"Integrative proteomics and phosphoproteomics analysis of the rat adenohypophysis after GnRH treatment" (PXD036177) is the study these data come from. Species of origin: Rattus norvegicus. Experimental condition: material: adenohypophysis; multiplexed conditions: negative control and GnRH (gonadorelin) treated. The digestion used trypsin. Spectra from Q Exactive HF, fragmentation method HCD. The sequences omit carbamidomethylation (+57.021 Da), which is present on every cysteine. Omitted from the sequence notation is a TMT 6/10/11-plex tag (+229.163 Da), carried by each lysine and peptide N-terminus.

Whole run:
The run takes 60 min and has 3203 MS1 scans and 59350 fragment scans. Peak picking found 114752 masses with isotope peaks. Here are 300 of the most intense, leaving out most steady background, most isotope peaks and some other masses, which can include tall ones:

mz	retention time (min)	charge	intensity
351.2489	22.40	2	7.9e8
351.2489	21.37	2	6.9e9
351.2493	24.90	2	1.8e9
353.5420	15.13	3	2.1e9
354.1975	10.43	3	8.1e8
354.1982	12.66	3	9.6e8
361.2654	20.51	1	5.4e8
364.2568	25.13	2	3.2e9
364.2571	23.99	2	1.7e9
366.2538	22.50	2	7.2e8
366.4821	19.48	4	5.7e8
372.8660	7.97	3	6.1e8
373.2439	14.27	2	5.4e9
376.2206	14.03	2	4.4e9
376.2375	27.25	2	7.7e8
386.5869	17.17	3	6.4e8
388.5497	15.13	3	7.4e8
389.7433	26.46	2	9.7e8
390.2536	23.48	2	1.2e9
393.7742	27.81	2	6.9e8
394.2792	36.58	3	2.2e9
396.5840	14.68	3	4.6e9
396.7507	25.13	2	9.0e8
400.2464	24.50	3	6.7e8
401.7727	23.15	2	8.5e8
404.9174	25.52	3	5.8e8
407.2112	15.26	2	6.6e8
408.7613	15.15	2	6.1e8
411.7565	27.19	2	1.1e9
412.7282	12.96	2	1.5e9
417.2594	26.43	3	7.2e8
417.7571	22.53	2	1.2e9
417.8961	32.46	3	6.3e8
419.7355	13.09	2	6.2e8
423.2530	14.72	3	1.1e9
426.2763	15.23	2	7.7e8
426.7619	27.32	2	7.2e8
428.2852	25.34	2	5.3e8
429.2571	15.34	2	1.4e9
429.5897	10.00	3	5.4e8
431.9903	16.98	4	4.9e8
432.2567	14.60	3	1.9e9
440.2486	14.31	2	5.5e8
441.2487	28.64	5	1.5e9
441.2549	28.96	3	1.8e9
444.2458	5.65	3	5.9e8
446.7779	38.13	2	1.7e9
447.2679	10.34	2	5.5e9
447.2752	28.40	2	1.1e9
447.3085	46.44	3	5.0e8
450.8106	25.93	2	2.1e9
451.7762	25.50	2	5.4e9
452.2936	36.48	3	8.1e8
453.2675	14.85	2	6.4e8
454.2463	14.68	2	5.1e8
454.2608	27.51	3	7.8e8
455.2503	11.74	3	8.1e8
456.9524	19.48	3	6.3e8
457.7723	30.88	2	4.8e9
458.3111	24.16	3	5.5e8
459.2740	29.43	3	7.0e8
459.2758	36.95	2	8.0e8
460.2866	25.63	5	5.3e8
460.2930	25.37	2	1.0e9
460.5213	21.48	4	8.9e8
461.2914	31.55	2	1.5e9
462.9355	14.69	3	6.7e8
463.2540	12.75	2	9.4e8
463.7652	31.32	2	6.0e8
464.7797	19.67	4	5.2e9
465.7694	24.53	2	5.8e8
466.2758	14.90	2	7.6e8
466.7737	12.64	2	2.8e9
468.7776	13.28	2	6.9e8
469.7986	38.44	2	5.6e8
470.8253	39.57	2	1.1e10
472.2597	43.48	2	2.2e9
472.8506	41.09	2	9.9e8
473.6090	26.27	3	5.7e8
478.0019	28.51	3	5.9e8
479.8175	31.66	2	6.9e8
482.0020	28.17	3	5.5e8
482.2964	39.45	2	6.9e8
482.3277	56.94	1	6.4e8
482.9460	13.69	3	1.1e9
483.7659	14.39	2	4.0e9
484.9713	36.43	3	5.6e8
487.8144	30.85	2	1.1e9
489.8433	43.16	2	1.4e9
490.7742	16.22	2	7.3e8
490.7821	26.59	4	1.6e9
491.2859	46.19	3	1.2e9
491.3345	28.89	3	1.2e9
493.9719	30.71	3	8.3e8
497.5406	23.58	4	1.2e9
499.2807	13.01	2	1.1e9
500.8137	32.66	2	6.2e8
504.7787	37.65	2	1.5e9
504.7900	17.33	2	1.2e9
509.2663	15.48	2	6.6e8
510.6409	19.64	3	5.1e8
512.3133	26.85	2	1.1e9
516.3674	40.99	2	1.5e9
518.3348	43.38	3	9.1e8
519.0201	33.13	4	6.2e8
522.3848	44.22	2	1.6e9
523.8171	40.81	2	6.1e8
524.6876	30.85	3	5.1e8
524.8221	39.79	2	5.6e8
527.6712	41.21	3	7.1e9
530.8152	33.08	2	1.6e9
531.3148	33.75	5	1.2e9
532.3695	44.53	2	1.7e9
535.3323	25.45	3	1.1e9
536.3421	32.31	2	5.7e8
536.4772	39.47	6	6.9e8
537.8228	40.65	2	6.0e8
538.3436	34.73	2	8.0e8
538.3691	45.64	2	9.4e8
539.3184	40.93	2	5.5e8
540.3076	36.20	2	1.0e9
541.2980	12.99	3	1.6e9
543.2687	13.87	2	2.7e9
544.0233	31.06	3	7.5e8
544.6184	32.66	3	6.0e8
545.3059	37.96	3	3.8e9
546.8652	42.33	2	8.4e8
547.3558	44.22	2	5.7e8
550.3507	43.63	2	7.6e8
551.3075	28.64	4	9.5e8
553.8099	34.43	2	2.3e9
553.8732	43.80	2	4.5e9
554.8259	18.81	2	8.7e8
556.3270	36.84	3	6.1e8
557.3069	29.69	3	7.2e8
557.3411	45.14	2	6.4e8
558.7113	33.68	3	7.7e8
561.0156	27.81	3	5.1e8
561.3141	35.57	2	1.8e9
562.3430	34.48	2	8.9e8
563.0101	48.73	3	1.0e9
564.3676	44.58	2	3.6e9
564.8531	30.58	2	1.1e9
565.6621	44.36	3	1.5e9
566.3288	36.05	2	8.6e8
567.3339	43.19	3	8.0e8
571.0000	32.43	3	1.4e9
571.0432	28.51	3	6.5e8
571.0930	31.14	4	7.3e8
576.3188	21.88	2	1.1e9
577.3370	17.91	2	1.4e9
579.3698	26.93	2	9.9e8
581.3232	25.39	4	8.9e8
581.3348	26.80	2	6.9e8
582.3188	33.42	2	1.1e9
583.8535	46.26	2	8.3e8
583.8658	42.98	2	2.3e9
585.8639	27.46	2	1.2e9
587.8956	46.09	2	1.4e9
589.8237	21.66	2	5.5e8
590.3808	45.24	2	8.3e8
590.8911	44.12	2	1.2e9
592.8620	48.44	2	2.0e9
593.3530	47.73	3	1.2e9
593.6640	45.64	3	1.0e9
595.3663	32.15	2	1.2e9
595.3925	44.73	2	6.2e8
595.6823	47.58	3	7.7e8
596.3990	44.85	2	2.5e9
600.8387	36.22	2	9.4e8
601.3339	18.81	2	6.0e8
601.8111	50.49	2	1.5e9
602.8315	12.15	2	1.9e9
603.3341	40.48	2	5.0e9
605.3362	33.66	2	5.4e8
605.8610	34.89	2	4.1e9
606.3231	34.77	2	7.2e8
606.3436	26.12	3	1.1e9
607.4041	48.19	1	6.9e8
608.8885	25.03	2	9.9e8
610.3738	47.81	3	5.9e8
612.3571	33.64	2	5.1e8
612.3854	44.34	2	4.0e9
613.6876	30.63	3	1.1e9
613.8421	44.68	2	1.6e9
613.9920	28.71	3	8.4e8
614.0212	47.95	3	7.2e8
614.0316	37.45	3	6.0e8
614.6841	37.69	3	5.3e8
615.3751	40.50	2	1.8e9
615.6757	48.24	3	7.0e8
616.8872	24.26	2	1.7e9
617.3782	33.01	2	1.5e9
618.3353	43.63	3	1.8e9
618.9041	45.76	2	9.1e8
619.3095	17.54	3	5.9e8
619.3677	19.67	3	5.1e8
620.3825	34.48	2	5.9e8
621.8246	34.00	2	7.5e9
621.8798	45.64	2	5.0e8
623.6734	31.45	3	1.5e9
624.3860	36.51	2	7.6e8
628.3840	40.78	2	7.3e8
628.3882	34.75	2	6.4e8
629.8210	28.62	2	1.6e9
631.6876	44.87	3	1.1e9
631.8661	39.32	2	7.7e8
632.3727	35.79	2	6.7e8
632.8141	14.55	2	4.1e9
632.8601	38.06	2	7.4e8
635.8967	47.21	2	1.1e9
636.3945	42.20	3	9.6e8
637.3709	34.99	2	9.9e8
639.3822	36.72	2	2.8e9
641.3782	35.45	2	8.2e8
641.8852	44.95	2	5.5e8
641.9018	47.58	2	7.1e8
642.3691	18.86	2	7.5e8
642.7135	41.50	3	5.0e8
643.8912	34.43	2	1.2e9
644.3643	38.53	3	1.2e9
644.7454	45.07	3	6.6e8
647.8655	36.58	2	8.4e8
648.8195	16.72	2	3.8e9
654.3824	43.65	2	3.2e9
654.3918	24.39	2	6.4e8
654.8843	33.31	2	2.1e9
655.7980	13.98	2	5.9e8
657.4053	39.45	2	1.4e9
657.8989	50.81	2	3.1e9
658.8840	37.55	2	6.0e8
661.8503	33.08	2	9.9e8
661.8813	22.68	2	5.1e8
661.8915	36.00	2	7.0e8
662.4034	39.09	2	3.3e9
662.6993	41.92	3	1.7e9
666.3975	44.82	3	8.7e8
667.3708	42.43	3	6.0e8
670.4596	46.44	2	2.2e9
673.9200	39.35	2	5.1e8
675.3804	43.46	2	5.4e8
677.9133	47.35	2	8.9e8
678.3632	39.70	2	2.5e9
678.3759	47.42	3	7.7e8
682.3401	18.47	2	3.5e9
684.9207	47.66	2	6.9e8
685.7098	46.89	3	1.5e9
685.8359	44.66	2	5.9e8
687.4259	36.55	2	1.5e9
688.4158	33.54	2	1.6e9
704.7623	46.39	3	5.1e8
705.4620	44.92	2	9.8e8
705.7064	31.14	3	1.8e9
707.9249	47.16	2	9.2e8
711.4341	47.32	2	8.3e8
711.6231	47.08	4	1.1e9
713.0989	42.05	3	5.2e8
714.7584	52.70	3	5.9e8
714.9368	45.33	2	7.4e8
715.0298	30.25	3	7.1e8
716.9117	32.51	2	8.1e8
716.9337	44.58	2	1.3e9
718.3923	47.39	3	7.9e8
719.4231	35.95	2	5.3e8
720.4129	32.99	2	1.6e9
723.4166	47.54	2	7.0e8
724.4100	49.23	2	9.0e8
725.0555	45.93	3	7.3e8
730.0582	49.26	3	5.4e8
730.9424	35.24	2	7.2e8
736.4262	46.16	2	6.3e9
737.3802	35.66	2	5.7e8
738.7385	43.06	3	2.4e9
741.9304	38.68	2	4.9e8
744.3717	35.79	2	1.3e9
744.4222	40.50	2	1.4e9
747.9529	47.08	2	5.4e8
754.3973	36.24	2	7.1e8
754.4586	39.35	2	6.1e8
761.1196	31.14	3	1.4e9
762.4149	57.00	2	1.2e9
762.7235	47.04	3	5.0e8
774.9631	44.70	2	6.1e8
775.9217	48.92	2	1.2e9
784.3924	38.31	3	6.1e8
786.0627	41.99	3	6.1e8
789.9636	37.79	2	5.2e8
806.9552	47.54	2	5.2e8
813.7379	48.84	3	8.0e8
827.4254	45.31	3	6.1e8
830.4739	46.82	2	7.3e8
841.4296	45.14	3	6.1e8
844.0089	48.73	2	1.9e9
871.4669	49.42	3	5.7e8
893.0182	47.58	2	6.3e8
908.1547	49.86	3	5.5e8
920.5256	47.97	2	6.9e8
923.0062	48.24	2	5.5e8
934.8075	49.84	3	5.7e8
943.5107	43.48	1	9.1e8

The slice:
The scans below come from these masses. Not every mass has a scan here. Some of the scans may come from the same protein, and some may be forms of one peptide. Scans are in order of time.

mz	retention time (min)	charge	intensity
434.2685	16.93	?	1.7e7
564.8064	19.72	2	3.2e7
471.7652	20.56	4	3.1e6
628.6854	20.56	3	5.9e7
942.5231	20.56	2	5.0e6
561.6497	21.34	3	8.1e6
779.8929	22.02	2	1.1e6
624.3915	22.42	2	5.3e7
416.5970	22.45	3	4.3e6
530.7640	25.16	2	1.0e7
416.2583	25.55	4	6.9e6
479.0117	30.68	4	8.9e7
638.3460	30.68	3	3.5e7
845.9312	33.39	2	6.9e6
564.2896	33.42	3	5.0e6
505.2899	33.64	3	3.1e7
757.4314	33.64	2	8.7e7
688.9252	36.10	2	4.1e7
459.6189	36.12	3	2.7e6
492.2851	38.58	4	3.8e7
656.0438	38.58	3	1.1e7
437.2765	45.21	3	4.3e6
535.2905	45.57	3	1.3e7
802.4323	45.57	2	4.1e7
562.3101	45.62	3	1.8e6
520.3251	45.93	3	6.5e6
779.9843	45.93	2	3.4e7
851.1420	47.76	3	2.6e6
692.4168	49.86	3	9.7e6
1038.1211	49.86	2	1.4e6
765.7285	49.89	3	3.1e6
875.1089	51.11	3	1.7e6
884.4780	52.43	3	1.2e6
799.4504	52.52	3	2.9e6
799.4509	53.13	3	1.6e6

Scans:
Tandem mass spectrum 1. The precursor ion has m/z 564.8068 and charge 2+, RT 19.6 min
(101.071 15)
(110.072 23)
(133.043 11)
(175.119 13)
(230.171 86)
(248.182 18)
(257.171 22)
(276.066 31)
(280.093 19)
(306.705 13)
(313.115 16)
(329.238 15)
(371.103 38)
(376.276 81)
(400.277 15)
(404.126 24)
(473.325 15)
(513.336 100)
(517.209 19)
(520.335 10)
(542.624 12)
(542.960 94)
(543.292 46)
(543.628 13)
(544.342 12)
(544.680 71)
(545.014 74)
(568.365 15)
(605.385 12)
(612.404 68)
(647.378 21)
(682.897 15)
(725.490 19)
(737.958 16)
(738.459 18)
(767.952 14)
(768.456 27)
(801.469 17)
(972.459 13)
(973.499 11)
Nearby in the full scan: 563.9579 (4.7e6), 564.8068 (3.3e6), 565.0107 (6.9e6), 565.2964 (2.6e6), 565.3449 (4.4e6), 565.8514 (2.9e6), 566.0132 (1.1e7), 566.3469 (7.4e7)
Proposed peptide: no peptide assigned

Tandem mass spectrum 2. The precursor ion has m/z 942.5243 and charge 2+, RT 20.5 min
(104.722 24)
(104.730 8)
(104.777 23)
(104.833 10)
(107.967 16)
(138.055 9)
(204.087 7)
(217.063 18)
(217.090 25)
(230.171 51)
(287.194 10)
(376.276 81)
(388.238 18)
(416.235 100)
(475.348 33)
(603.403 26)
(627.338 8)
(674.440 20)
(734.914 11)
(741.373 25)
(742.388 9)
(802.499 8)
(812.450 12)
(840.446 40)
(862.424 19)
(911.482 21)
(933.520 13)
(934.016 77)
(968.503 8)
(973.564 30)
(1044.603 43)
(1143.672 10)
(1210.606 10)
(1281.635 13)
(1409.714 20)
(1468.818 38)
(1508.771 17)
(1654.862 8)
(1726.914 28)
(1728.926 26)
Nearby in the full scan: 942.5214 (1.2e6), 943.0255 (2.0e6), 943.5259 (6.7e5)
Proposed peptide: GEPNNVAGNQAQVK
Chance of being right: 99%
Peak identities: 416.235 = b2+; 376.276 = y1+; 934.016 = precursor-NH3++; 230.171 = tag ion; 1044.603 = y8+; 840.446 = b6+; 1468.818 = y12+; 475.348 = y2+; 973.564 = y7+; 603.403 = y3+; 741.373 = b5+; 911.482 = b7+; 674.440 = y4+; 1409.714 = b12+; 388.238 = a2+; 1508.771 = b13+; 933.520 = precursor-H2O++; 1281.635 = b11+; 812.450 = a6+; 734.914 = y12++; 287.194 = b1+; 1210.606 = b10+; 1143.672 = y9+; 968.503 = b8+; 627.338 = b4+; 802.499 = y5+

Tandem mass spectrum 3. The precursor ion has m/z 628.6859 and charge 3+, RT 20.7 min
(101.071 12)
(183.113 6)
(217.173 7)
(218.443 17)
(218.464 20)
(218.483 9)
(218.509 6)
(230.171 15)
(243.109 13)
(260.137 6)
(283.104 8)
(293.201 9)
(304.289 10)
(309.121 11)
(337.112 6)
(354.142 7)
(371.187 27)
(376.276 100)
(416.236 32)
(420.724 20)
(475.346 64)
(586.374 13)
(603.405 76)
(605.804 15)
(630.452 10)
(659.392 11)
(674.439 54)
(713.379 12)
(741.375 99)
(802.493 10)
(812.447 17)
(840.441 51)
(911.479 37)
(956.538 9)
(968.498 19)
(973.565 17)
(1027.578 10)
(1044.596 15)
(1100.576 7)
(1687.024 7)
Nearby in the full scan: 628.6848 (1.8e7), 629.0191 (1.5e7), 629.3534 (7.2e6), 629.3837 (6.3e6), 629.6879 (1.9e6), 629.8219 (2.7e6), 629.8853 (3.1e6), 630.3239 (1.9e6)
Same neutral mass as scan 2, at another charge and at about the same time. Shared peaks include that scan's b8+, y1+, y2+, y3+, y4+, y5+, y7+ and y8+.
Proposed peptide: GEPNNVAGNQAQVK
Chance of being right: 99%
Peak identities: 376.276 = y1+; 741.375 = b5+; 603.405 = y3+; 475.346 = y2+; 674.439 = y4+; 840.441 = b6+; 911.479 = b7+; 416.236 = b2+; 968.498 = b8+; 973.565 = y7+; 812.447 = a6+; 1044.596 = y8+; 230.171 = tag ion; 586.374 = y3-NH3+; 243.109 = int(NQ); 101.071 = Q immonium; 713.379 = a5+; 802.493 = y5+; 1027.578 = y8-NH3+; 956.538 = y7-NH3+

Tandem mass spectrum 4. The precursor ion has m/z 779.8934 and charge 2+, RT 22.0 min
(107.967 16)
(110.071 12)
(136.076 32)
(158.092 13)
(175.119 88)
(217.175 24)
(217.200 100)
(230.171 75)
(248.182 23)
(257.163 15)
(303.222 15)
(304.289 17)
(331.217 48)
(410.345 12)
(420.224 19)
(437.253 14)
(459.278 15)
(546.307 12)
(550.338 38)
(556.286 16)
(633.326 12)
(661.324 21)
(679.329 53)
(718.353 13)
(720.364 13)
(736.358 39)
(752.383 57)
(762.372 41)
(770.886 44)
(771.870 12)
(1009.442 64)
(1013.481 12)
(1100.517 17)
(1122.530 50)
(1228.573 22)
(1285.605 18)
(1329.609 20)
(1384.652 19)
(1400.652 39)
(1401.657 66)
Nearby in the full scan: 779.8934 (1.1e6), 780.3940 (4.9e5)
Proposed peptide: TQSSSCEIYVR
Chance of being right: 99%
Peak identities: 175.119 = y1+; 230.171 = tag ion; 1009.442 = b7+; 1122.530 = b8+; 331.217 = b1+; 770.886 = precursor-H2O++; 550.338 = y4+; 136.076 = Y immonium; 1228.573 = y10+; 1384.652 = b10+; 420.224 = y3-NH3+; 1285.605 = b9+; 1100.517 = y9+; 459.278 = b2+; 257.163 = y2-NH3+; 303.222 = a1+; 437.253 = y3+; 720.364 = b5+; 158.092 = y1-NH3+; 546.307 = b3+; 1013.481 = y8+

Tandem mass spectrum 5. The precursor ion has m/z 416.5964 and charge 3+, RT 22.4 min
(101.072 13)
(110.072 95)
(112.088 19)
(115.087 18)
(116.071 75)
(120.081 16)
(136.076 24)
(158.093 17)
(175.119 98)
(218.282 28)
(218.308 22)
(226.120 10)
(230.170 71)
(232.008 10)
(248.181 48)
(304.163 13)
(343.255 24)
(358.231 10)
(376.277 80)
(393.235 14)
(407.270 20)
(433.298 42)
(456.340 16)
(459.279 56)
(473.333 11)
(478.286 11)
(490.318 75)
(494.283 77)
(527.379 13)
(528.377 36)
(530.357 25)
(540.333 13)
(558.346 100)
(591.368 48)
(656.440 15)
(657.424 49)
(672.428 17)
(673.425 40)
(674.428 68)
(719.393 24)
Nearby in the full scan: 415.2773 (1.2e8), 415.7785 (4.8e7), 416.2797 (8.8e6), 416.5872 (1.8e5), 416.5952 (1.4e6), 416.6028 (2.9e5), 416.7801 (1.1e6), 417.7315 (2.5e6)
Proposed peptide: GATVVTGGK
Chance of being right: 99%
Peak identities: 558.346 = b4+; 376.277 = y1+; 490.318 = y3+; 230.170 = tag ion; 459.279 = b3+; 591.368 = y4+; 433.298 = y2+; 672.428 = y5-H2O+; 540.333 = b4-H2O+; 358.231 = b2+

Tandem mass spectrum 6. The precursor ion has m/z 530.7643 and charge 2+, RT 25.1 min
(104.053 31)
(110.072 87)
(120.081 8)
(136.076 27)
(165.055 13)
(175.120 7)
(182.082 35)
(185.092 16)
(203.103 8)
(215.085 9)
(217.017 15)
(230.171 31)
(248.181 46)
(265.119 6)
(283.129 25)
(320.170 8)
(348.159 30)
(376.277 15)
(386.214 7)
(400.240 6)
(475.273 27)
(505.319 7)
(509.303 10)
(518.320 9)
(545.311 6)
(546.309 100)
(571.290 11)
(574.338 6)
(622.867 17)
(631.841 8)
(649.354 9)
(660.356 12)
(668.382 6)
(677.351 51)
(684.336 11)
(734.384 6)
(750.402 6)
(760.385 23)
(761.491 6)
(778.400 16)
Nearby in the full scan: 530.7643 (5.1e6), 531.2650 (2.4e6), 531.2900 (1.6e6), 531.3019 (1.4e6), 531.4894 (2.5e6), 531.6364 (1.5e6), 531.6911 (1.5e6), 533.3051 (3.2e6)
Proposed peptide: SSAAMTTY
Chance of being right: 99%
Peak identities: 546.309 = b4+; 677.351 = b5+; 182.082 = y1+; 230.171 = tag ion; 104.053 = M immonium; 136.076 = Y immonium; 475.273 = b3+; 283.129 = y2+; 760.385 = b6-H2O+; 185.092 = int(TT-H2O); 778.400 = b6+; 649.354 = a5+; 203.103 = int(TT); 750.402 = a6+; 265.119 = y2-H2O+

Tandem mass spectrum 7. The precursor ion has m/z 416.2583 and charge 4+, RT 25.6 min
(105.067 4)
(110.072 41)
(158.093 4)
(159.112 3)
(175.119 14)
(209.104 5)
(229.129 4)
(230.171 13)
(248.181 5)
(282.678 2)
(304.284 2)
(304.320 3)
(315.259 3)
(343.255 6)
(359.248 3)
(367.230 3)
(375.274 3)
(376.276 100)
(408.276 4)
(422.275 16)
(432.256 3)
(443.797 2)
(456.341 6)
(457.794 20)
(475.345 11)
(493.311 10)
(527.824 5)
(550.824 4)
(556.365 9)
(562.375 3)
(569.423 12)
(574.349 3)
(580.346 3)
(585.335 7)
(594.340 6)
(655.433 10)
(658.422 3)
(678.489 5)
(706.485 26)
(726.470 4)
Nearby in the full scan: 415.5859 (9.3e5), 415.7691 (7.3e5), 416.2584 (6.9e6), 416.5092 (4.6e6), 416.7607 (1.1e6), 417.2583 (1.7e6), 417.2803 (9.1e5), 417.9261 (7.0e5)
Proposed peptide: ILLHHAAN(deam)SVK
Chance of being right: 98%
Peak identities: 376.276 = y1+; 110.072 = H immonium; 706.485 = b4+; 457.794 = b6++; 422.275 = b5++; 230.171 = tag ion; 569.423 = b3+; 475.345 = y2+; 493.311 = b7++; 585.335 = b9-H2O++; 594.340 = b9++; 343.255 = b1+; 456.341 = b2+; 678.489 = a4+; 209.104 = int(HA); 550.824 = b8++; 562.375 = y3+; 315.259 = a1+; 359.248 = y1-NH3+

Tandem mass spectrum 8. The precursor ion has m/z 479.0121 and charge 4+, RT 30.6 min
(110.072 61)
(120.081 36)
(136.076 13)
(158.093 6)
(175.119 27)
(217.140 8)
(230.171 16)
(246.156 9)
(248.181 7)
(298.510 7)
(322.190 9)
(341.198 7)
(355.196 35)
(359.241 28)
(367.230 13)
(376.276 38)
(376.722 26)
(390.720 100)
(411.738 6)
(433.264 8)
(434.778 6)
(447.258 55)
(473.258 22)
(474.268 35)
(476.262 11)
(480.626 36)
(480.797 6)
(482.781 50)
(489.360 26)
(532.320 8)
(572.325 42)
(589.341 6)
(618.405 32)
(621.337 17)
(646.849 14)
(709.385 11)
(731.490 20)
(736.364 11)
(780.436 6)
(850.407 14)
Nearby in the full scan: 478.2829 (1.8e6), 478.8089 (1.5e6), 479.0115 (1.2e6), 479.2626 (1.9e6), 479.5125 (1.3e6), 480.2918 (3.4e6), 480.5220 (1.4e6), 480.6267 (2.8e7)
Proposed peptide: RGEAHLAVNDFDLAR
Chance of being right: 99%
Peak identities: 390.720 = b5++; 110.072 = H immonium; 447.258 = b6++; 482.781 = b7++; 120.081 = F immonium; 474.268 = y4+; 359.241 = y3+; 175.119 = y1+; 621.337 = y5+; 230.171 = tag ion; 850.407 = y7+; 646.849 = b10++; 736.364 = y6+; 322.190 = b4++; 246.156 = y2+; 532.320 = b8++; 298.510 = b6+++; 780.436 = b5+; 589.341 = b9++; 158.093 = y1-NH3+

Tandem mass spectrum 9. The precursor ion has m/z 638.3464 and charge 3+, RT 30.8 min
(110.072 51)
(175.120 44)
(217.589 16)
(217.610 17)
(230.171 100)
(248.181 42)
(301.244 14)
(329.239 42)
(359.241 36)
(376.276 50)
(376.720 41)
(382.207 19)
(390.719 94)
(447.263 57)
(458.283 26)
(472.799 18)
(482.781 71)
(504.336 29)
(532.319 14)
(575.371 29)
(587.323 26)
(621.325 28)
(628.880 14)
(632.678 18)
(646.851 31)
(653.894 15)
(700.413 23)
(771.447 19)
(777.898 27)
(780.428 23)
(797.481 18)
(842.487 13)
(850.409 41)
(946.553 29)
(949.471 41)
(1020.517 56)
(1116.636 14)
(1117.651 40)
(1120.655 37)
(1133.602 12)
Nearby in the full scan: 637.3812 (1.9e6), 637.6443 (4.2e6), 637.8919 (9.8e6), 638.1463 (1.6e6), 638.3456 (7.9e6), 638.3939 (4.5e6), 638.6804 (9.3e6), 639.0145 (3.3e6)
The same neutral mass as scan 8, at another charge and at about the same time. Recurring here: scan 8's b5++, b6++, b7++, b8++, b10++, y1+, y3+ and y7+.
Proposed peptide: RGEAHLAVNDFDLAR
Chance of being right: 99%
Peak identities: 230.171 = tag ion; 390.719 = b5++; 482.781 = b7++; 447.263 = b6++; 1020.517 = y9+; 110.072 = H immonium; 175.120 = y1+; 850.409 = y7+; 949.471 = y8+; 359.241 = y3+; 646.851 = b10++; 946.553 = b7-H2O+; 777.898 = b12++; 780.428 = b5+; 382.207 = b5-NH3++; 632.678 = precursor-NH3+++; 532.319 = b8++; 1133.602 = y10+
Likely interfering peptide: VEEIAAGK/2 at m/z 637.89, with 376.276 = y1+; 458.283 = b2+; 504.336 = y3+; 575.371 = y4+; 587.323 = b3+; 700.413 = b4+; 771.447 = b5+; 842.487 = b6+

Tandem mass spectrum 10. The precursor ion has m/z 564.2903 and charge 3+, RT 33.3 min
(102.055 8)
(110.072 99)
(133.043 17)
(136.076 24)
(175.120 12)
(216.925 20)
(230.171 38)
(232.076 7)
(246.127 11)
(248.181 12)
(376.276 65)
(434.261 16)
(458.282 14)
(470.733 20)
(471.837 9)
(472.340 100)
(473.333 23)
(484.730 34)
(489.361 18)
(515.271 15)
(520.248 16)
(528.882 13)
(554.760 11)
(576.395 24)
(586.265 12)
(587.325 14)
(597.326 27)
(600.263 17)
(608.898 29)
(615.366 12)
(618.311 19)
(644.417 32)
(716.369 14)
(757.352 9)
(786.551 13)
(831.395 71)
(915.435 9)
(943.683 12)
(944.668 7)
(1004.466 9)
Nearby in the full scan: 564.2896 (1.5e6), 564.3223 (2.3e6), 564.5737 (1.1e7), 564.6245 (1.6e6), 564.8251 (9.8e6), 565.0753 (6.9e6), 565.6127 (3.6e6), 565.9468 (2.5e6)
Proposed peptide: GFYCNDESIK
Chance of being right: 99%
Peak identities: 376.276 = y1+; 230.171 = tag ion; 597.326 = b3+; 576.395 = y3+; 136.076 = Y immonium; 489.361 = y2+; 133.043 = C(cam) immonium; 434.261 = b2+; 757.352 = b4+; 102.055 = E immonium

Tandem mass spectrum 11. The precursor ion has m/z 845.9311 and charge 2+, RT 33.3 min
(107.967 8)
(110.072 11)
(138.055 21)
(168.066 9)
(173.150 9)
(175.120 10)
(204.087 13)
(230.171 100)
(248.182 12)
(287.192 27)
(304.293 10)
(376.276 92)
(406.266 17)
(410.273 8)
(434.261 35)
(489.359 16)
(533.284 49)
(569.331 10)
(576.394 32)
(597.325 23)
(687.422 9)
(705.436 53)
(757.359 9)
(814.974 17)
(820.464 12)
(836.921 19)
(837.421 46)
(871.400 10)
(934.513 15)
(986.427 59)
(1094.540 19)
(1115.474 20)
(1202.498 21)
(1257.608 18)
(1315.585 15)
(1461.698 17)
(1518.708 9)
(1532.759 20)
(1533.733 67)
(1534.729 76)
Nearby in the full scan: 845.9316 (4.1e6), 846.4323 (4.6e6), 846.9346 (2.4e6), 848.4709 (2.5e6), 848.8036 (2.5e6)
The same neutral mass as scan 10, in a different charge state and at about the same time. Recurring here: scan 10's b2+, b3+, b4+, y1+, y2+ and y3+.
Proposed peptide: GFYCNDESIK
Chance of being right: 99%
Peak identities: 230.171 = tag ion; 376.276 = y1+; 986.427 = b6+; 705.436 = y4+; 837.421 = precursor-NH3++; 434.261 = b2+; 576.394 = y3+; 287.192 = b1+; 597.325 = b3+; 1202.498 = b8+; 1115.474 = b7+; 1094.540 = y7+; 836.921 = precursor-H2O++; 1257.608 = y8+; 406.266 = a2+; 489.359 = y2+; 1315.585 = b9+; 934.513 = y6+; 820.464 = y5+; 871.400 = b5+; 569.331 = a3+; 757.359 = b4+; 687.422 = y4-H2O+

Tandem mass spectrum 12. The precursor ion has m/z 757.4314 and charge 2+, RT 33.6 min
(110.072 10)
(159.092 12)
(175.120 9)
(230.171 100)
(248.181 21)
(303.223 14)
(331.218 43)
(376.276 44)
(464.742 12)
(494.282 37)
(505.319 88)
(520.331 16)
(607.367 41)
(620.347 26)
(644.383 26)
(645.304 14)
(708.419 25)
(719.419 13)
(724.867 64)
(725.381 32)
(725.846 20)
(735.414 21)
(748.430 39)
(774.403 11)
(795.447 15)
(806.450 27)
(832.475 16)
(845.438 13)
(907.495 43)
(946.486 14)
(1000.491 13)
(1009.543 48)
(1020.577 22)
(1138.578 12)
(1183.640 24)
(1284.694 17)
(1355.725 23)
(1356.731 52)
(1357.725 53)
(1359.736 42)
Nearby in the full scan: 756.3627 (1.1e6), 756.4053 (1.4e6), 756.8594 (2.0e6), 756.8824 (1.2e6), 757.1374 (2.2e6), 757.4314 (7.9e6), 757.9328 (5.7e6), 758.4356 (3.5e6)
Proposed peptide: TYLTSVDEK
Chance of being right: 99%
Peak identities: 230.171 = tag ion; 505.319 = y2+; 1009.543 = b7+; 376.276 = y1+; 907.495 = y6+; 331.218 = b1+; 607.367 = b3+; 748.430 = precursor-H2O++; 494.282 = b2+; 806.450 = y5+; 620.347 = y3+; 708.419 = b4+; 1183.640 = y8+; 1020.577 = y7+; 795.447 = b5+; 303.223 = a1+; 719.419 = y4+; 1138.578 = b8+

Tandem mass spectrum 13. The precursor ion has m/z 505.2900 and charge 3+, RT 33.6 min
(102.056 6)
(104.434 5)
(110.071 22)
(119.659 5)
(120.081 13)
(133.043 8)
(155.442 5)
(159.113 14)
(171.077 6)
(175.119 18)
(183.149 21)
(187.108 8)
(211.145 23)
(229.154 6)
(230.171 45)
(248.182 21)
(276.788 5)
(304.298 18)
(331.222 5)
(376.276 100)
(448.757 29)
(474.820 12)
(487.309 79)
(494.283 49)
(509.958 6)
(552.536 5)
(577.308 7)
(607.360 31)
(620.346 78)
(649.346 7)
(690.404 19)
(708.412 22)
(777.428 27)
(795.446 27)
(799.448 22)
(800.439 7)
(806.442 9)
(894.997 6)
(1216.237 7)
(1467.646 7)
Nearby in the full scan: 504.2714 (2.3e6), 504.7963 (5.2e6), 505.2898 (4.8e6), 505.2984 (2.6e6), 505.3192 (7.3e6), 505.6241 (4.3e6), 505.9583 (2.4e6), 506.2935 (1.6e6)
Same neutral mass as scan 12, at another charge and at about the same time. Recurring here: that scan's b1+, b2+, b3+, b4+, b5+, y1+, y3+ and y5+.
Proposed peptide: TYLTSVDEK
Chance of being right: 99%
Peak identities: 376.276 = y1+; 487.309 = y2-H2O+; 620.346 = y3+; 494.283 = b2+; 230.171 = tag ion; 607.360 = b3+; 795.446 = b5+; 777.428 = b5-H2O+; 708.412 = b4+; 690.404 = b4-H2O+; 159.113 = int(SV-CO); 806.442 = y5+; 187.108 = int(SV); 102.056 = E immonium; 331.222 = b1+

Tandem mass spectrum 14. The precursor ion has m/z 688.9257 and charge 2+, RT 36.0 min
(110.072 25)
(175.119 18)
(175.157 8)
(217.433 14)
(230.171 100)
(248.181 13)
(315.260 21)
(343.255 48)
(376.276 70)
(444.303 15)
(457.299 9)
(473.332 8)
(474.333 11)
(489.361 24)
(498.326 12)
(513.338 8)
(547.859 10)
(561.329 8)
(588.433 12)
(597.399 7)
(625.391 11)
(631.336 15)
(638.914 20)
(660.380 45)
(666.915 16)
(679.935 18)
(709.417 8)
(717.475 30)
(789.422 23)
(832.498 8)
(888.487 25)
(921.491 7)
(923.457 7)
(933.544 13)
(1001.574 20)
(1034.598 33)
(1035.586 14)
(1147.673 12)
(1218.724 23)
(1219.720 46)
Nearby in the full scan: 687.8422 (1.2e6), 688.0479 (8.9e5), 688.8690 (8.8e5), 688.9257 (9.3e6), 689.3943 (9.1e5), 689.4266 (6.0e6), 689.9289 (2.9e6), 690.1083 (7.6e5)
Proposed peptide: LTTDEVIK
Chance of being right: 99%
Peak identities: 230.171 = tag ion; 376.276 = y1+; 343.255 = b1+; 660.380 = b4+; 1034.598 = y7+; 717.475 = y4+; 888.487 = b6+; 489.361 = y2+; 789.422 = b5+; 315.260 = a1+; 1001.574 = b7+; 444.303 = b2+; 933.544 = y6+; 588.433 = y3+; 832.498 = y5+

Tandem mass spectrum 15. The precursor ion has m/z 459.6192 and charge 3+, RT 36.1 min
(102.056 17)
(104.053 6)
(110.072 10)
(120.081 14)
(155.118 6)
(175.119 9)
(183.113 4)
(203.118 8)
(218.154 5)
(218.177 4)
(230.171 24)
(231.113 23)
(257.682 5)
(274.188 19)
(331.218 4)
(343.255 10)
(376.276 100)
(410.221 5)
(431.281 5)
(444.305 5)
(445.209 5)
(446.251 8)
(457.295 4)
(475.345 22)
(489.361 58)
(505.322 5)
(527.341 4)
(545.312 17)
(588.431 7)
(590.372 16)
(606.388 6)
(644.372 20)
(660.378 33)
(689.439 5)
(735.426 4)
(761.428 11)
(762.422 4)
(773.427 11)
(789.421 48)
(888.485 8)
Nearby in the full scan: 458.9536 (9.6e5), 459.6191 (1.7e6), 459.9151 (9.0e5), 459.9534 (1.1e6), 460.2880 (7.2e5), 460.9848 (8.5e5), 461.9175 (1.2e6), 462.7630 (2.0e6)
The same neutral mass as scan 14, at another charge and at about the same time. Recurring here: that scan's b1+, b2+, b4+, b5+, b6+, y1+, y2+ and y3+.
Proposed peptide: LTTDEVIK
Chance of being right: 99%
Peak identities: 376.276 = y1+; 489.361 = y2+; 789.421 = b5+; 660.378 = b4+; 230.171 = tag ion; 102.056 = E immonium; 761.428 = a5+; 343.255 = b1+; 888.485 = b6+; 588.431 = y3+; 444.305 = b2+; 527.341 = b3-H2O+
Likely interfering peptide: SEVVEMVK/3 at m/z 460.27, with 475.345 = y2+; 545.312 = b3+; 606.388 = y3+; 735.426 = y4+; 773.427 = b5+

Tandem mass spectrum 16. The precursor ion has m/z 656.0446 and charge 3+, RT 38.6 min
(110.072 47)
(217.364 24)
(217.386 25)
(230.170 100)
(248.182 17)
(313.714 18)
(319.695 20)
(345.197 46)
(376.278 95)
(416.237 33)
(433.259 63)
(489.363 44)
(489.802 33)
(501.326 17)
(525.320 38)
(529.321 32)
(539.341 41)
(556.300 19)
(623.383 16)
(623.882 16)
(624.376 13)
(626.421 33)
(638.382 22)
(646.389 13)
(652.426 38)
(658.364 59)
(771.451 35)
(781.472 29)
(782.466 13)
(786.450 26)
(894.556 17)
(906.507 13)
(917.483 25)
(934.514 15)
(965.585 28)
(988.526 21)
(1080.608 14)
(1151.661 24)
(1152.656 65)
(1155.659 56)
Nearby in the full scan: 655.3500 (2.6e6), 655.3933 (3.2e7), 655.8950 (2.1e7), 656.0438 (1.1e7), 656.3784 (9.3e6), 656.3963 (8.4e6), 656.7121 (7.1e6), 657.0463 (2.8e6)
Proposed peptide: LASHLNLAMCHLK
Chance of being right: 99%
Peak identities: 230.170 = tag ion; 376.278 = y1+; 433.259 = b6++; 110.072 = H immonium; 489.363 = y2+; 525.320 = b8++; 489.802 = b7++; 626.421 = y3+; 786.450 = y4+; 917.483 = y5+; 638.382 = b4+; 988.526 = y6+; 319.695 = b4++; 313.714 = y3++; 501.326 = b3+
Likely interfering peptide: DALEIYK/2 at m/z 655.39, with 416.237 = b2+; 529.321 = b3+; 539.341 = y2+; 652.426 = y3+; 658.364 = b4+; 771.451 = b5+; 781.472 = y4+; 894.556 = y5+; 934.514 = b6+; 965.585 = y6+

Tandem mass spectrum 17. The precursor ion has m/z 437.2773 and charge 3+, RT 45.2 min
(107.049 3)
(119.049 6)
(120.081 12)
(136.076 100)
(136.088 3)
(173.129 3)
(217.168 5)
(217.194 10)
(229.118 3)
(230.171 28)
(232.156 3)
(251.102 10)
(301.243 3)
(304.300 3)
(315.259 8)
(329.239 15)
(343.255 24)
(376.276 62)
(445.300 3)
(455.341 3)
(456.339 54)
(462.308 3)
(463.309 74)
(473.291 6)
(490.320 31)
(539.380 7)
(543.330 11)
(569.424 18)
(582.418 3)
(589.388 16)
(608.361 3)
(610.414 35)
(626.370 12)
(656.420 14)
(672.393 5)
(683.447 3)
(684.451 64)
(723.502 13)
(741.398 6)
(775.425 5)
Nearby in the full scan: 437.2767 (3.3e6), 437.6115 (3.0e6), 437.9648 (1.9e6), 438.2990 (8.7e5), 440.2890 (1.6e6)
Proposed peptide: ILDLYSK
Chance of being right: 60%
Next best: ILLDYSK, 35%
Peak identities, assuming the first: 136.076 = Y immonium; 463.309 = y2+; 684.451 = b4+; 376.276 = y1+; 456.339 = b2+; 230.171 = tag ion; 343.255 = b1+; 626.370 = y3+; 251.102 = int(YS); 315.259 = a1+; 445.300 = y2-H2O+; 232.156 = y2++; 608.361 = y3-H2O+; 229.118 = int(LD)

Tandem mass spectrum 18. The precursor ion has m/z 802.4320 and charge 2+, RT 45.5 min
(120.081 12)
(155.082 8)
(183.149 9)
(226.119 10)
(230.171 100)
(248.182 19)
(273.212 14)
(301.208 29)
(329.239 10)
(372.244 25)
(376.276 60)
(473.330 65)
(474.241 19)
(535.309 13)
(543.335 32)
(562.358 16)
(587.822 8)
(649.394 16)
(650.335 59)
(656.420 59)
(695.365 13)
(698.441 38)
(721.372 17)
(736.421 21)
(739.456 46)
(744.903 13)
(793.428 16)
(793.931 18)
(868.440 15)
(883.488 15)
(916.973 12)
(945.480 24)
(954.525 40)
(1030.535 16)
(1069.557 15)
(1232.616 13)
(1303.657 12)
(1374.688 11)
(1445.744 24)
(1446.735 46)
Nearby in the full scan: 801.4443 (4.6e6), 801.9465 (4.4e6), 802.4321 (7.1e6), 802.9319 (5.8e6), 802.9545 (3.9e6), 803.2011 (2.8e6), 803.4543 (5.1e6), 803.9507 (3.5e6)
Proposed peptide: AAYDAFSSWK
Chance of being right: 99%
Peak identities: 230.171 = tag ion; 376.276 = y1+; 650.335 = b4+; 954.525 = y6+; 301.208 = b1+; 372.244 = b2+; 736.421 = y4+; 793.931 = precursor-H2O++ M+1; 721.372 = b5+; 562.358 = y2+; 649.394 = y3+; 793.428 = precursor-H2O++; 868.440 = b6+; 883.488 = y5+; 1069.557 = y7+; 273.212 = a1+; 535.309 = b3+; 1232.616 = y8+; 120.081 = F immonium; 1303.657 = y9+

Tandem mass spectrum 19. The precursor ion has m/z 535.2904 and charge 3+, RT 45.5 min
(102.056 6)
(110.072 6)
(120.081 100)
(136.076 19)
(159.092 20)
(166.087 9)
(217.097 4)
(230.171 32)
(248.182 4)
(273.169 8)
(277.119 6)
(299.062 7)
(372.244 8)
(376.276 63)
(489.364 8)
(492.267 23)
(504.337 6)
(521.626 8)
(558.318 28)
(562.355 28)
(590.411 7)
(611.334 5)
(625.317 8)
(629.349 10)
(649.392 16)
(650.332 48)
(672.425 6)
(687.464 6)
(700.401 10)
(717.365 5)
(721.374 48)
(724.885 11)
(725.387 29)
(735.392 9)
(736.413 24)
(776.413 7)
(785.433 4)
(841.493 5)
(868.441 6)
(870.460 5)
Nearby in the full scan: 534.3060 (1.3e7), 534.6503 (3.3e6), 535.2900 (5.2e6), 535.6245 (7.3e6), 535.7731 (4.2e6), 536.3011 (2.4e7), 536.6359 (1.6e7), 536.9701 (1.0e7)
Same neutral mass as scan 18, in a different charge state and at about the same time. Recurring here: that scan's b2+, b4+, b5+, b6+, y1+, y2+, y3+ and y4+.
Proposed peptide: AAYDAFSSWK
Chance of being right: 99%
Peak identities: 120.081 = F immonium; 376.276 = y1+; 650.332 = b4+; 721.374 = b5+; 230.171 = tag ion; 562.355 = y2+; 736.413 = y4+; 159.092 = W immonium; 136.076 = Y immonium; 649.392 = y3+; 372.244 = b2+; 273.169 = y2-NH3++; 868.441 = b6+

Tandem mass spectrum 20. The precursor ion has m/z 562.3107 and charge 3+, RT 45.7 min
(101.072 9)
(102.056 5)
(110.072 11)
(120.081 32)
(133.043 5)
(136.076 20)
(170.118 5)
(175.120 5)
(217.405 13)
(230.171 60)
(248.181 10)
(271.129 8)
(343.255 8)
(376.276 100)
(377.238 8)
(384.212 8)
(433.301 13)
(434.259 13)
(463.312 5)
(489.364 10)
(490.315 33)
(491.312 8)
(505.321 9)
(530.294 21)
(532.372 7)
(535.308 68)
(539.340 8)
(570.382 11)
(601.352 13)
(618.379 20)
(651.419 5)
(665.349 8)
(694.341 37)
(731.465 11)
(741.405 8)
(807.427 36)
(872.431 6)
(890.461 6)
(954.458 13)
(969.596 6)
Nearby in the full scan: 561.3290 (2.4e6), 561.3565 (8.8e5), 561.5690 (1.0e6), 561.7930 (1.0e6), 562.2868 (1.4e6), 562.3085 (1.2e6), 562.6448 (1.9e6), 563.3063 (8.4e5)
Proposed peptide: WYDLM(ox)IQNK
Chance of being right: 99%
Peak identities: 376.276 = y1+; 230.171 = tag ion; 694.341 = b3+; 807.427 = b4+; 490.315 = y2+; 136.076 = Y immonium; 618.379 = y3+; 601.352 = y3-NH3+; 954.458 = b5+; 731.465 = y4+; 101.072 = Q immonium; 890.461 = b5-CH4SO+

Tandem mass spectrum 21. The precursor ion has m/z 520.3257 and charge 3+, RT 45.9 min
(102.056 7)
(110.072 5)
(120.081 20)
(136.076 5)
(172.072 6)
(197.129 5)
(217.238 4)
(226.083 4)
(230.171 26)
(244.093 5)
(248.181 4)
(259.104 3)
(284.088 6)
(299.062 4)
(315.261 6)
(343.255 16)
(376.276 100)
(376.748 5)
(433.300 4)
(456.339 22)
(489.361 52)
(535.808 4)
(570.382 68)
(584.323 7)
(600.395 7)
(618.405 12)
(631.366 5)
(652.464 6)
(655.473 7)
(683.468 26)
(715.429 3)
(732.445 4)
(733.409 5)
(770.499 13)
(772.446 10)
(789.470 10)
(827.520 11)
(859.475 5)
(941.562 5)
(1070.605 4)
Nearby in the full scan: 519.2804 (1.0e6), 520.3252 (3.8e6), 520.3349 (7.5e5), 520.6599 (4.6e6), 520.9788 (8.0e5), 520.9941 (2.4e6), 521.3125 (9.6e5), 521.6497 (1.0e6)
Proposed peptide: ILNLSGNELK
Chance of being right: 99%
Peak identities: 376.276 = y1+; 570.382 = b3+; 489.361 = y2+; 683.468 = b4+; 230.171 = tag ion; 456.339 = b2+; 343.255 = b1+; 770.499 = b5+; 618.405 = y3+; 827.520 = b6+; 772.446 = y5-NH3+; 789.470 = y5+; 102.056 = E immonium; 655.473 = a4+; 600.395 = y3-H2O+; 315.261 = a1+; 172.072 = int(GN); 244.093 = int(NE); 941.562 = b7+; 859.475 = y6-NH3+; 732.445 = y4+; 226.083 = int(NE-H2O); 1070.605 = b8+; 259.104 = int(SGN)

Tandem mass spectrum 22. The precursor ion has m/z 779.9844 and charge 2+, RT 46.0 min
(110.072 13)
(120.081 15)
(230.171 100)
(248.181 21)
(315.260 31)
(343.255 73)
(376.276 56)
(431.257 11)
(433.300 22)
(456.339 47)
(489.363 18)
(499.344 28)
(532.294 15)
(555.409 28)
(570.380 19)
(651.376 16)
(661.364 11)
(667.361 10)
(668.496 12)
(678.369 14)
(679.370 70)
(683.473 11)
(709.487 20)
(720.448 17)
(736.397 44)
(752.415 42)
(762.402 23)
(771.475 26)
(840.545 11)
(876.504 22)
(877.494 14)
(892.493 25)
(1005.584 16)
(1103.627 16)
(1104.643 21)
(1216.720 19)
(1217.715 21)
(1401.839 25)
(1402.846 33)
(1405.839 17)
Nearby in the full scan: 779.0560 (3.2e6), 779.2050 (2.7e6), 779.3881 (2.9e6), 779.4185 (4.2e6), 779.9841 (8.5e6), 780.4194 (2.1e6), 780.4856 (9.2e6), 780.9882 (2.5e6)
Same neutral mass as scan 21, in a different charge state and at about the same time. The peaks in common include that scan's b1+, b2+, b3+, b4+, y1+ and y2+.
Proposed peptide: ILNLSGNELK
Chance of being right: 99%
Peak identities: 230.171 = tag ion; 343.255 = b1+; 376.276 = y1+; 456.339 = b2+; 315.260 = a1+; 771.475 = precursor-NH3++; 876.504 = y6+; 1217.715 = y9+ M+1; 1216.720 = y9+; 570.380 = b3+; 489.363 = y2+; 1103.627 = y8+; 683.473 = b4+

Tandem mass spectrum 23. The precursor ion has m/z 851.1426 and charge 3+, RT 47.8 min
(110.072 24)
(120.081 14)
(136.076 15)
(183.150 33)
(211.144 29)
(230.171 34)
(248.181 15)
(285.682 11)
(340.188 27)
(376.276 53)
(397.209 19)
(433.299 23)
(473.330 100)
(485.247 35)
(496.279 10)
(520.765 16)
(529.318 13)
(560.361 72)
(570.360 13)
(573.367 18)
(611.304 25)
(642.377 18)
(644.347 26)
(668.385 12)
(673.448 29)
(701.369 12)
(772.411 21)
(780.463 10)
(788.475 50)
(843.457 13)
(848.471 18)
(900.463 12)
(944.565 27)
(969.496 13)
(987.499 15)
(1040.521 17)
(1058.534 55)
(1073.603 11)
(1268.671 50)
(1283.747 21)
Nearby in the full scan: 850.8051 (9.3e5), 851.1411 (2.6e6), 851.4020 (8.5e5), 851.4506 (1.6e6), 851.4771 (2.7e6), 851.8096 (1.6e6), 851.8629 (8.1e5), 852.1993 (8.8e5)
Proposed peptide: VAEN(deam)GAQSAPLPLEGVDISPK
Chance of being right: 99%
Peak identities: 473.330 = y2+; 560.361 = y3+; 1058.534 = b9+; 376.276 = y1+; 1268.671 = b11+; 788.475 = y5+; 230.171 = tag ion; 183.150 = int(PL-CO); 211.144 = int(PL); 673.448 = y4+; 944.565 = y7+; 340.188 = int(PLE); 644.347 = b4+; 611.304 = int(PLEGVD); 772.411 = b6+; 1283.747 = y10+; 397.209 = int(PLEG); 642.377 = y10++; 1040.521 = b9-H2O+; 987.499 = b8+; 969.496 = b8-H2O+; 529.318 = b3+; 900.463 = b7+; 701.369 = b5+; 1073.603 = y8+; 496.279 = int(PLEGV)

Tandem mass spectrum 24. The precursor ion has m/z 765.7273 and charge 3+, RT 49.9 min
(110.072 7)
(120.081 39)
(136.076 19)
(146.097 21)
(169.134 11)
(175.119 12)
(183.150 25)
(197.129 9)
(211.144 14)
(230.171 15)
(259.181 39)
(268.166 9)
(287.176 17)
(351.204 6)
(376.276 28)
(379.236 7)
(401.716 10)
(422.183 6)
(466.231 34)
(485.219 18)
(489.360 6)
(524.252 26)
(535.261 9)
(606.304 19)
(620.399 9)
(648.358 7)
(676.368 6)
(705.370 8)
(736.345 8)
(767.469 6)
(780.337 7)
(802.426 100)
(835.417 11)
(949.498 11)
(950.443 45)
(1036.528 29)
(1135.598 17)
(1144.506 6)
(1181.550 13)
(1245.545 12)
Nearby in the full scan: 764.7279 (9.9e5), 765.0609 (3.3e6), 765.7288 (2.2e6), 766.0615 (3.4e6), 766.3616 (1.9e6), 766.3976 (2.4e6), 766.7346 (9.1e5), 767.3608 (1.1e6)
Proposed peptide: no confident match

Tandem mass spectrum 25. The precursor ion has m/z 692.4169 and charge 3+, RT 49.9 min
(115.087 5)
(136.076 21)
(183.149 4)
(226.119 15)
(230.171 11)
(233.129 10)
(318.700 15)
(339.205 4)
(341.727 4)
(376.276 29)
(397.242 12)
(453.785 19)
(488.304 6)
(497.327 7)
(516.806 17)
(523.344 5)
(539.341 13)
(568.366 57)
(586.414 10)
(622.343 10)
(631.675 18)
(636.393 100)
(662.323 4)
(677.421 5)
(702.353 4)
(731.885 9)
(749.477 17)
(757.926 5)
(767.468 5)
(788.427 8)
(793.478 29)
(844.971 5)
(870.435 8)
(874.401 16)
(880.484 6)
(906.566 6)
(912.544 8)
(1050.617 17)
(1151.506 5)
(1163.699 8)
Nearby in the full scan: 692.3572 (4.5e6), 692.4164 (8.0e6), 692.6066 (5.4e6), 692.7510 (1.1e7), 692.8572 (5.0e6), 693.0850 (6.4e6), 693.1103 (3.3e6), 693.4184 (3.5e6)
Proposed peptide: GPLAPQISGLYLPYK
Chance of being right: 99%
Peak identities: 636.393 = y3+; 568.366 = b4+; 793.478 = b6+; 376.276 = y1+; 136.076 = Y immonium; 1050.617 = b9+; 749.477 = y4+; 226.119 = int(PQ); 318.700 = y3++; 539.341 = y2+; 230.171 = tag ion; 912.544 = y5+; 1163.699 = b10+; 497.327 = b3+; 906.566 = b7+; 339.205 = int(PQI)

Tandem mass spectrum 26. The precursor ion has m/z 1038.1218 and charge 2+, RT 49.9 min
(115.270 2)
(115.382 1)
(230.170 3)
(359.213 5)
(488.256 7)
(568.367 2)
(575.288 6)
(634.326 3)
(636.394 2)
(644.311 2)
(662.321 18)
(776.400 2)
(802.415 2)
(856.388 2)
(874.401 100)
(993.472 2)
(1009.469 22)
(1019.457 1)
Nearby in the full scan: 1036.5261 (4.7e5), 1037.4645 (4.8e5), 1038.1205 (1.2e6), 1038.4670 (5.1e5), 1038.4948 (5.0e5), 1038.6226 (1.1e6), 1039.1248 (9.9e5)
Proposed peptide: GPLAPQISGLYLPYK
Chance of being right: 60%
Peak identities: 230.170 = tag ion; 636.394 = y3+; 568.367 = b4+

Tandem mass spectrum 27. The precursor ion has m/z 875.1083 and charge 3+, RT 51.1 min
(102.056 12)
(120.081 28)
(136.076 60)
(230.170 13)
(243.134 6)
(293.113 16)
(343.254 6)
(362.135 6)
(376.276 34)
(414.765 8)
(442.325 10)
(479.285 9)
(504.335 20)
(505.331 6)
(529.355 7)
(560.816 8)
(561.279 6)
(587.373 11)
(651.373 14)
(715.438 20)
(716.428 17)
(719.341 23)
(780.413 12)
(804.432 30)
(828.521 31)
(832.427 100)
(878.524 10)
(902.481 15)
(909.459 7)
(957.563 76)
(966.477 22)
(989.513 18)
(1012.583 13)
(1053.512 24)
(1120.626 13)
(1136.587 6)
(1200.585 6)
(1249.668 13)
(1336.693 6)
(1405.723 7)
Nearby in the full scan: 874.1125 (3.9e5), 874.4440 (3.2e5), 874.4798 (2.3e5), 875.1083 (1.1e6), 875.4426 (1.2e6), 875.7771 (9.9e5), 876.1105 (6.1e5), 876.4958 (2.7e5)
Proposed peptide: IVSWLEYESSFSGEEM(ox)QK
Chance of being right: 99%
Peak identities: 957.563 = b6+; 136.076 = Y immonium; 376.276 = y1+; 828.521 = b5+; 120.081 = F immonium; 1053.512 = y7+; 966.477 = y6+; 504.335 = y2+; 715.438 = b4+; 989.513 = y7-CH4SO+; 293.113 = int(EY); 902.481 = y6-CH4SO+; 651.373 = y3+; 1120.626 = b7+; 230.170 = tag ion; 1249.668 = b8+; 102.056 = E immonium; 780.413 = y4+; 587.373 = y3-CH4SO+; 442.325 = b2+; 1405.723 = b10-H2O+; 529.355 = b3+; 909.459 = y5+; 343.254 = b1+; 1136.587 = y8-CH4SO+; 243.134 = int(LE); 1336.693 = b9+; 1200.585 = y8+

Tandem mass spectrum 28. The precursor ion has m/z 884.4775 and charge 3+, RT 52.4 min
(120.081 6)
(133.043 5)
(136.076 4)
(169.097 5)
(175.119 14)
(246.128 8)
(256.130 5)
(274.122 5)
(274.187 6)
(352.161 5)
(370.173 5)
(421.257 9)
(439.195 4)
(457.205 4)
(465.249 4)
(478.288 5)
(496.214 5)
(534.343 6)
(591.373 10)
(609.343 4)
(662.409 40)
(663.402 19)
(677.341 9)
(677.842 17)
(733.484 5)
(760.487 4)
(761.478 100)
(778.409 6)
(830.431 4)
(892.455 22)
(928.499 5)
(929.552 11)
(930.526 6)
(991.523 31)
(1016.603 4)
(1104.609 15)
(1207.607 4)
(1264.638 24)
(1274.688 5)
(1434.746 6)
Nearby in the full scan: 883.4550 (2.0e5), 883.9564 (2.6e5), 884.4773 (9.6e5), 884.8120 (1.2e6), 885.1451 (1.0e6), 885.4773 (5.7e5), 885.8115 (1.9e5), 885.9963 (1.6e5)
Proposed peptide: TFIAVPASNSGLCIVNDELFVR
Chance of being right: 99%
Peak identities: 761.478 = b5+; 662.409 = b4+; 991.523 = y8+; 1264.638 = y10+; 892.455 = y7+; 1104.609 = y9+; 175.119 = y1+; 591.373 = b3+; 421.257 = y3+; 246.128 = int(LC-CO); 1434.746 = y12+; 778.409 = y6+; 120.081 = F immonium; 274.187 = y2+; 534.343 = y4+; 370.173 = int(PASN); 256.130 = int(PAS); 169.097 = int(PA); 733.484 = a5+; 274.122 = int(LC); 478.288 = b2+; 133.043 = C(cam) immonium; 1274.688 = b11+; 1016.603 = b8+; 457.205 = int(PASNS)

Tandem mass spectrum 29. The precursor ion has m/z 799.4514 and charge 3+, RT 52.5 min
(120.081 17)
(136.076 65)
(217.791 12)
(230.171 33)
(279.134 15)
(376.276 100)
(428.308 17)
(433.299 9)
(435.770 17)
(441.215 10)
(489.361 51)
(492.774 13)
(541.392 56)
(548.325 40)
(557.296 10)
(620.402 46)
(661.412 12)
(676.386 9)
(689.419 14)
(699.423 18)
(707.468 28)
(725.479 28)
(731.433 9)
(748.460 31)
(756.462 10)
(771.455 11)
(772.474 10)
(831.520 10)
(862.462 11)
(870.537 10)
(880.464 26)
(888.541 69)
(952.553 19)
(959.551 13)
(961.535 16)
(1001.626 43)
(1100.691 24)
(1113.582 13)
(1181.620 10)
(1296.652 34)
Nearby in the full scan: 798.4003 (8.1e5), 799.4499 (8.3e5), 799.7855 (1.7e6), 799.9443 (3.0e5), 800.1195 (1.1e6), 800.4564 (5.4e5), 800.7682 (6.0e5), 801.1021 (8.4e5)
Proposed peptide: VVLPSYLVN(deam)GGDGFQMIK
Chance of being right: 98%
Peak identities: 376.276 = y1+; 888.541 = b6+; 136.076 = Y immonium; 541.392 = b3+; 489.361 = y2+; 620.402 = y3+; 1001.626 = b7+; 1296.652 = y10+; 230.171 = tag ion; 748.460 = y4+; 725.479 = b5+; 707.468 = b5-H2O+; 1100.691 = b8+; 952.553 = y6+; 120.081 = F immonium; 428.308 = b2+; 870.537 = b6-H2O+; 1181.620 = y9+; 731.433 = y4-NH3+

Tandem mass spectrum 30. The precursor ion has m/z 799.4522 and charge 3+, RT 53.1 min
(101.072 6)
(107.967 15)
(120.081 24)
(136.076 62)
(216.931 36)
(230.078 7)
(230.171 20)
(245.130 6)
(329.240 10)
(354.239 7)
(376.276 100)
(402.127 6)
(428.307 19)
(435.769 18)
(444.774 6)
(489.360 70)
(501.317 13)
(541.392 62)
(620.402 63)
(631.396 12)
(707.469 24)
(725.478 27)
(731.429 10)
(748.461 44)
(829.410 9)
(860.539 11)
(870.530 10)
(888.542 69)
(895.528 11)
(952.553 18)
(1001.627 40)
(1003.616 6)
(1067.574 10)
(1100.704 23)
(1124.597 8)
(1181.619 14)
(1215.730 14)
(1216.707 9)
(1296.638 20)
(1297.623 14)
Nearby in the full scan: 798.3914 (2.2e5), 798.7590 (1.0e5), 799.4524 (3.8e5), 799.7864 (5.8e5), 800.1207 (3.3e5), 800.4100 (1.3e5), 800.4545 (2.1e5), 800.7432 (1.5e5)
Same precursor as scan 29. Recurring here: that scan's b8+, y1+, y2+, y3+, y4+, y6+, y9+ and y10+.
Proposed peptide: VVLPSYLVN(deam)GGDGFQMIK
Chance of being right: 99%
Peak identities: 376.276 = y1+; 489.360 = y2+; 888.542 = b6+; 620.402 = y3+; 136.076 = Y immonium; 541.392 = b3+; 748.461 = y4+; 1001.627 = b7+; 725.478 = b5+; 120.081 = F immonium; 707.469 = b5-H2O+; 1100.704 = b8+; 1296.638 = y10+; 230.171 = tag ion; 428.307 = b2+; 952.553 = y6+; 1215.730 = b9+; 1181.619 = y9+; 895.528 = y5+; 329.240 = b1+; 731.429 = y4-NH3+; 870.530 = b6-H2O+; 1067.574 = y7+; 1124.597 = y8+; 230.078 = int(N(deam)GG); 101.072 = Q immonium; 245.130 = int(MI)

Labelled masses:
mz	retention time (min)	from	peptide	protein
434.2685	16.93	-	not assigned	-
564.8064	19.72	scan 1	not assigned	-
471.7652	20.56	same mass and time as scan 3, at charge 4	GEPNNVAGNQAQVK	Fkbp4
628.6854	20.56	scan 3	GEPNNVAGNQAQVK	Fkbp4
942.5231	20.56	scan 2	GEPNNVAGNQAQVK	Fkbp4
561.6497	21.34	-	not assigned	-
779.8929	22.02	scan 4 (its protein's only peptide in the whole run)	TQSSSCEIYVR	Cask (rests on one peptide)
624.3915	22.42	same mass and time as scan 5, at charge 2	GATVVTGGK	Aldh5a1
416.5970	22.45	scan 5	GATVVTGGK	Aldh5a1
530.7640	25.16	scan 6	SSAAMTTY	Apoc2
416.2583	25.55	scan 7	ILLHHAAN(deam)SVK	Aldh5a1
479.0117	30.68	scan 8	RGEAHLAVNDFDLAR	Fkbp4
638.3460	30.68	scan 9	RGEAHLAVNDFDLAR	Fkbp4
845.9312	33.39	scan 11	GFYCNDESIK	Plpp3
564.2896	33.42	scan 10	GFYCNDESIK	Plpp3
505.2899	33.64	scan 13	TYLTSVDEK	Apoc2
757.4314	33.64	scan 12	TYLTSVDEK	Apoc2
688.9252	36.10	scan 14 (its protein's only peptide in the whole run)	LTTDEVIK	Ppm1g (rests on one peptide)
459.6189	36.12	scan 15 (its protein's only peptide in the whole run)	LTTDEVIK	Ppm1g (rests on one peptide)
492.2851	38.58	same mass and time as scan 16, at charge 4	LASHLNLAMCHLK	Fkbp4
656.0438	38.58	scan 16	LASHLNLAMCHLK	Fkbp4
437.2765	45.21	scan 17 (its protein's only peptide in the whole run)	ILDLYSK (uncertain)	Adgrf3, if the peptide is right (rests on one peptide)
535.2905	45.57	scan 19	AAYDAFSSWK	Aldh5a1
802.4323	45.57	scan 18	AAYDAFSSWK	Aldh5a1
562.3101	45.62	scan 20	WYDLM(ox)IQNK	Aldh5a1
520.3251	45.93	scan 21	ILNLSGNELK	Nxf1
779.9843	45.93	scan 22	ILNLSGNELK	Nxf1
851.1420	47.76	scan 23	VAEN(deam)GAQSAPLPLEGVDISPK	Fkbp4
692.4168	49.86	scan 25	GPLAPQISGLYLPYK	Nt5e
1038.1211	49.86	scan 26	GPLAPQISGLYLPYK (uncertain)	Nt5e, if the peptide is right
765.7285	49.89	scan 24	not assigned	-
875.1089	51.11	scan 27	IVSWLEYESSFSGEEM(ox)QK	Fkbp4
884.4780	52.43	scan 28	TFIAVPASNSGLCIVNDELFVR	Nxf1
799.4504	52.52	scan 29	VVLPSYLVN(deam)GGDGFQMIK	Nt5e
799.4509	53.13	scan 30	VVLPSYLVN(deam)GGDGFQMIK	Nt5e

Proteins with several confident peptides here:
- Scans 2, 3, 8, 9, 16, 23 and 27: 5 peptides of Peptidyl-prolyl cis-trans isomerase FKBP4 (Fkbp4, Q9QVC8). These scans cover residues 8-28, 296-313, 319-331, 359-373 and 442-455 of its 458 residues.
- Scans 5, 7, 18, 19 and 20: 4 peptides of Succinate-semialdehyde dehydrogenase, mitochondrial (Aldh5a1, P51650). These scans cover residues 92-101, 115-123, 279-289 and 391-399 of its 523 residues.
- Scans 6, 12 and 13: 2 peptides of Apolipoprotein C-II (Apoc2, G3V8D4). These scans cover residues 59-67 and 75-82 of its 97 residues.
- Scans 21, 22 and 28: 2 peptides of Nuclear RNA export factor 1 (Nxf1, O88984). These scans cover residues 294-303 and 515-536 of its 618 residues.
- Scans 25, 29 and 30: 2 peptides of 5'-nucleotidase (Nt5e, P21588). These scans cover residues 150-164 and 497-514 of its 576 residues. Scan 26 may belong here too.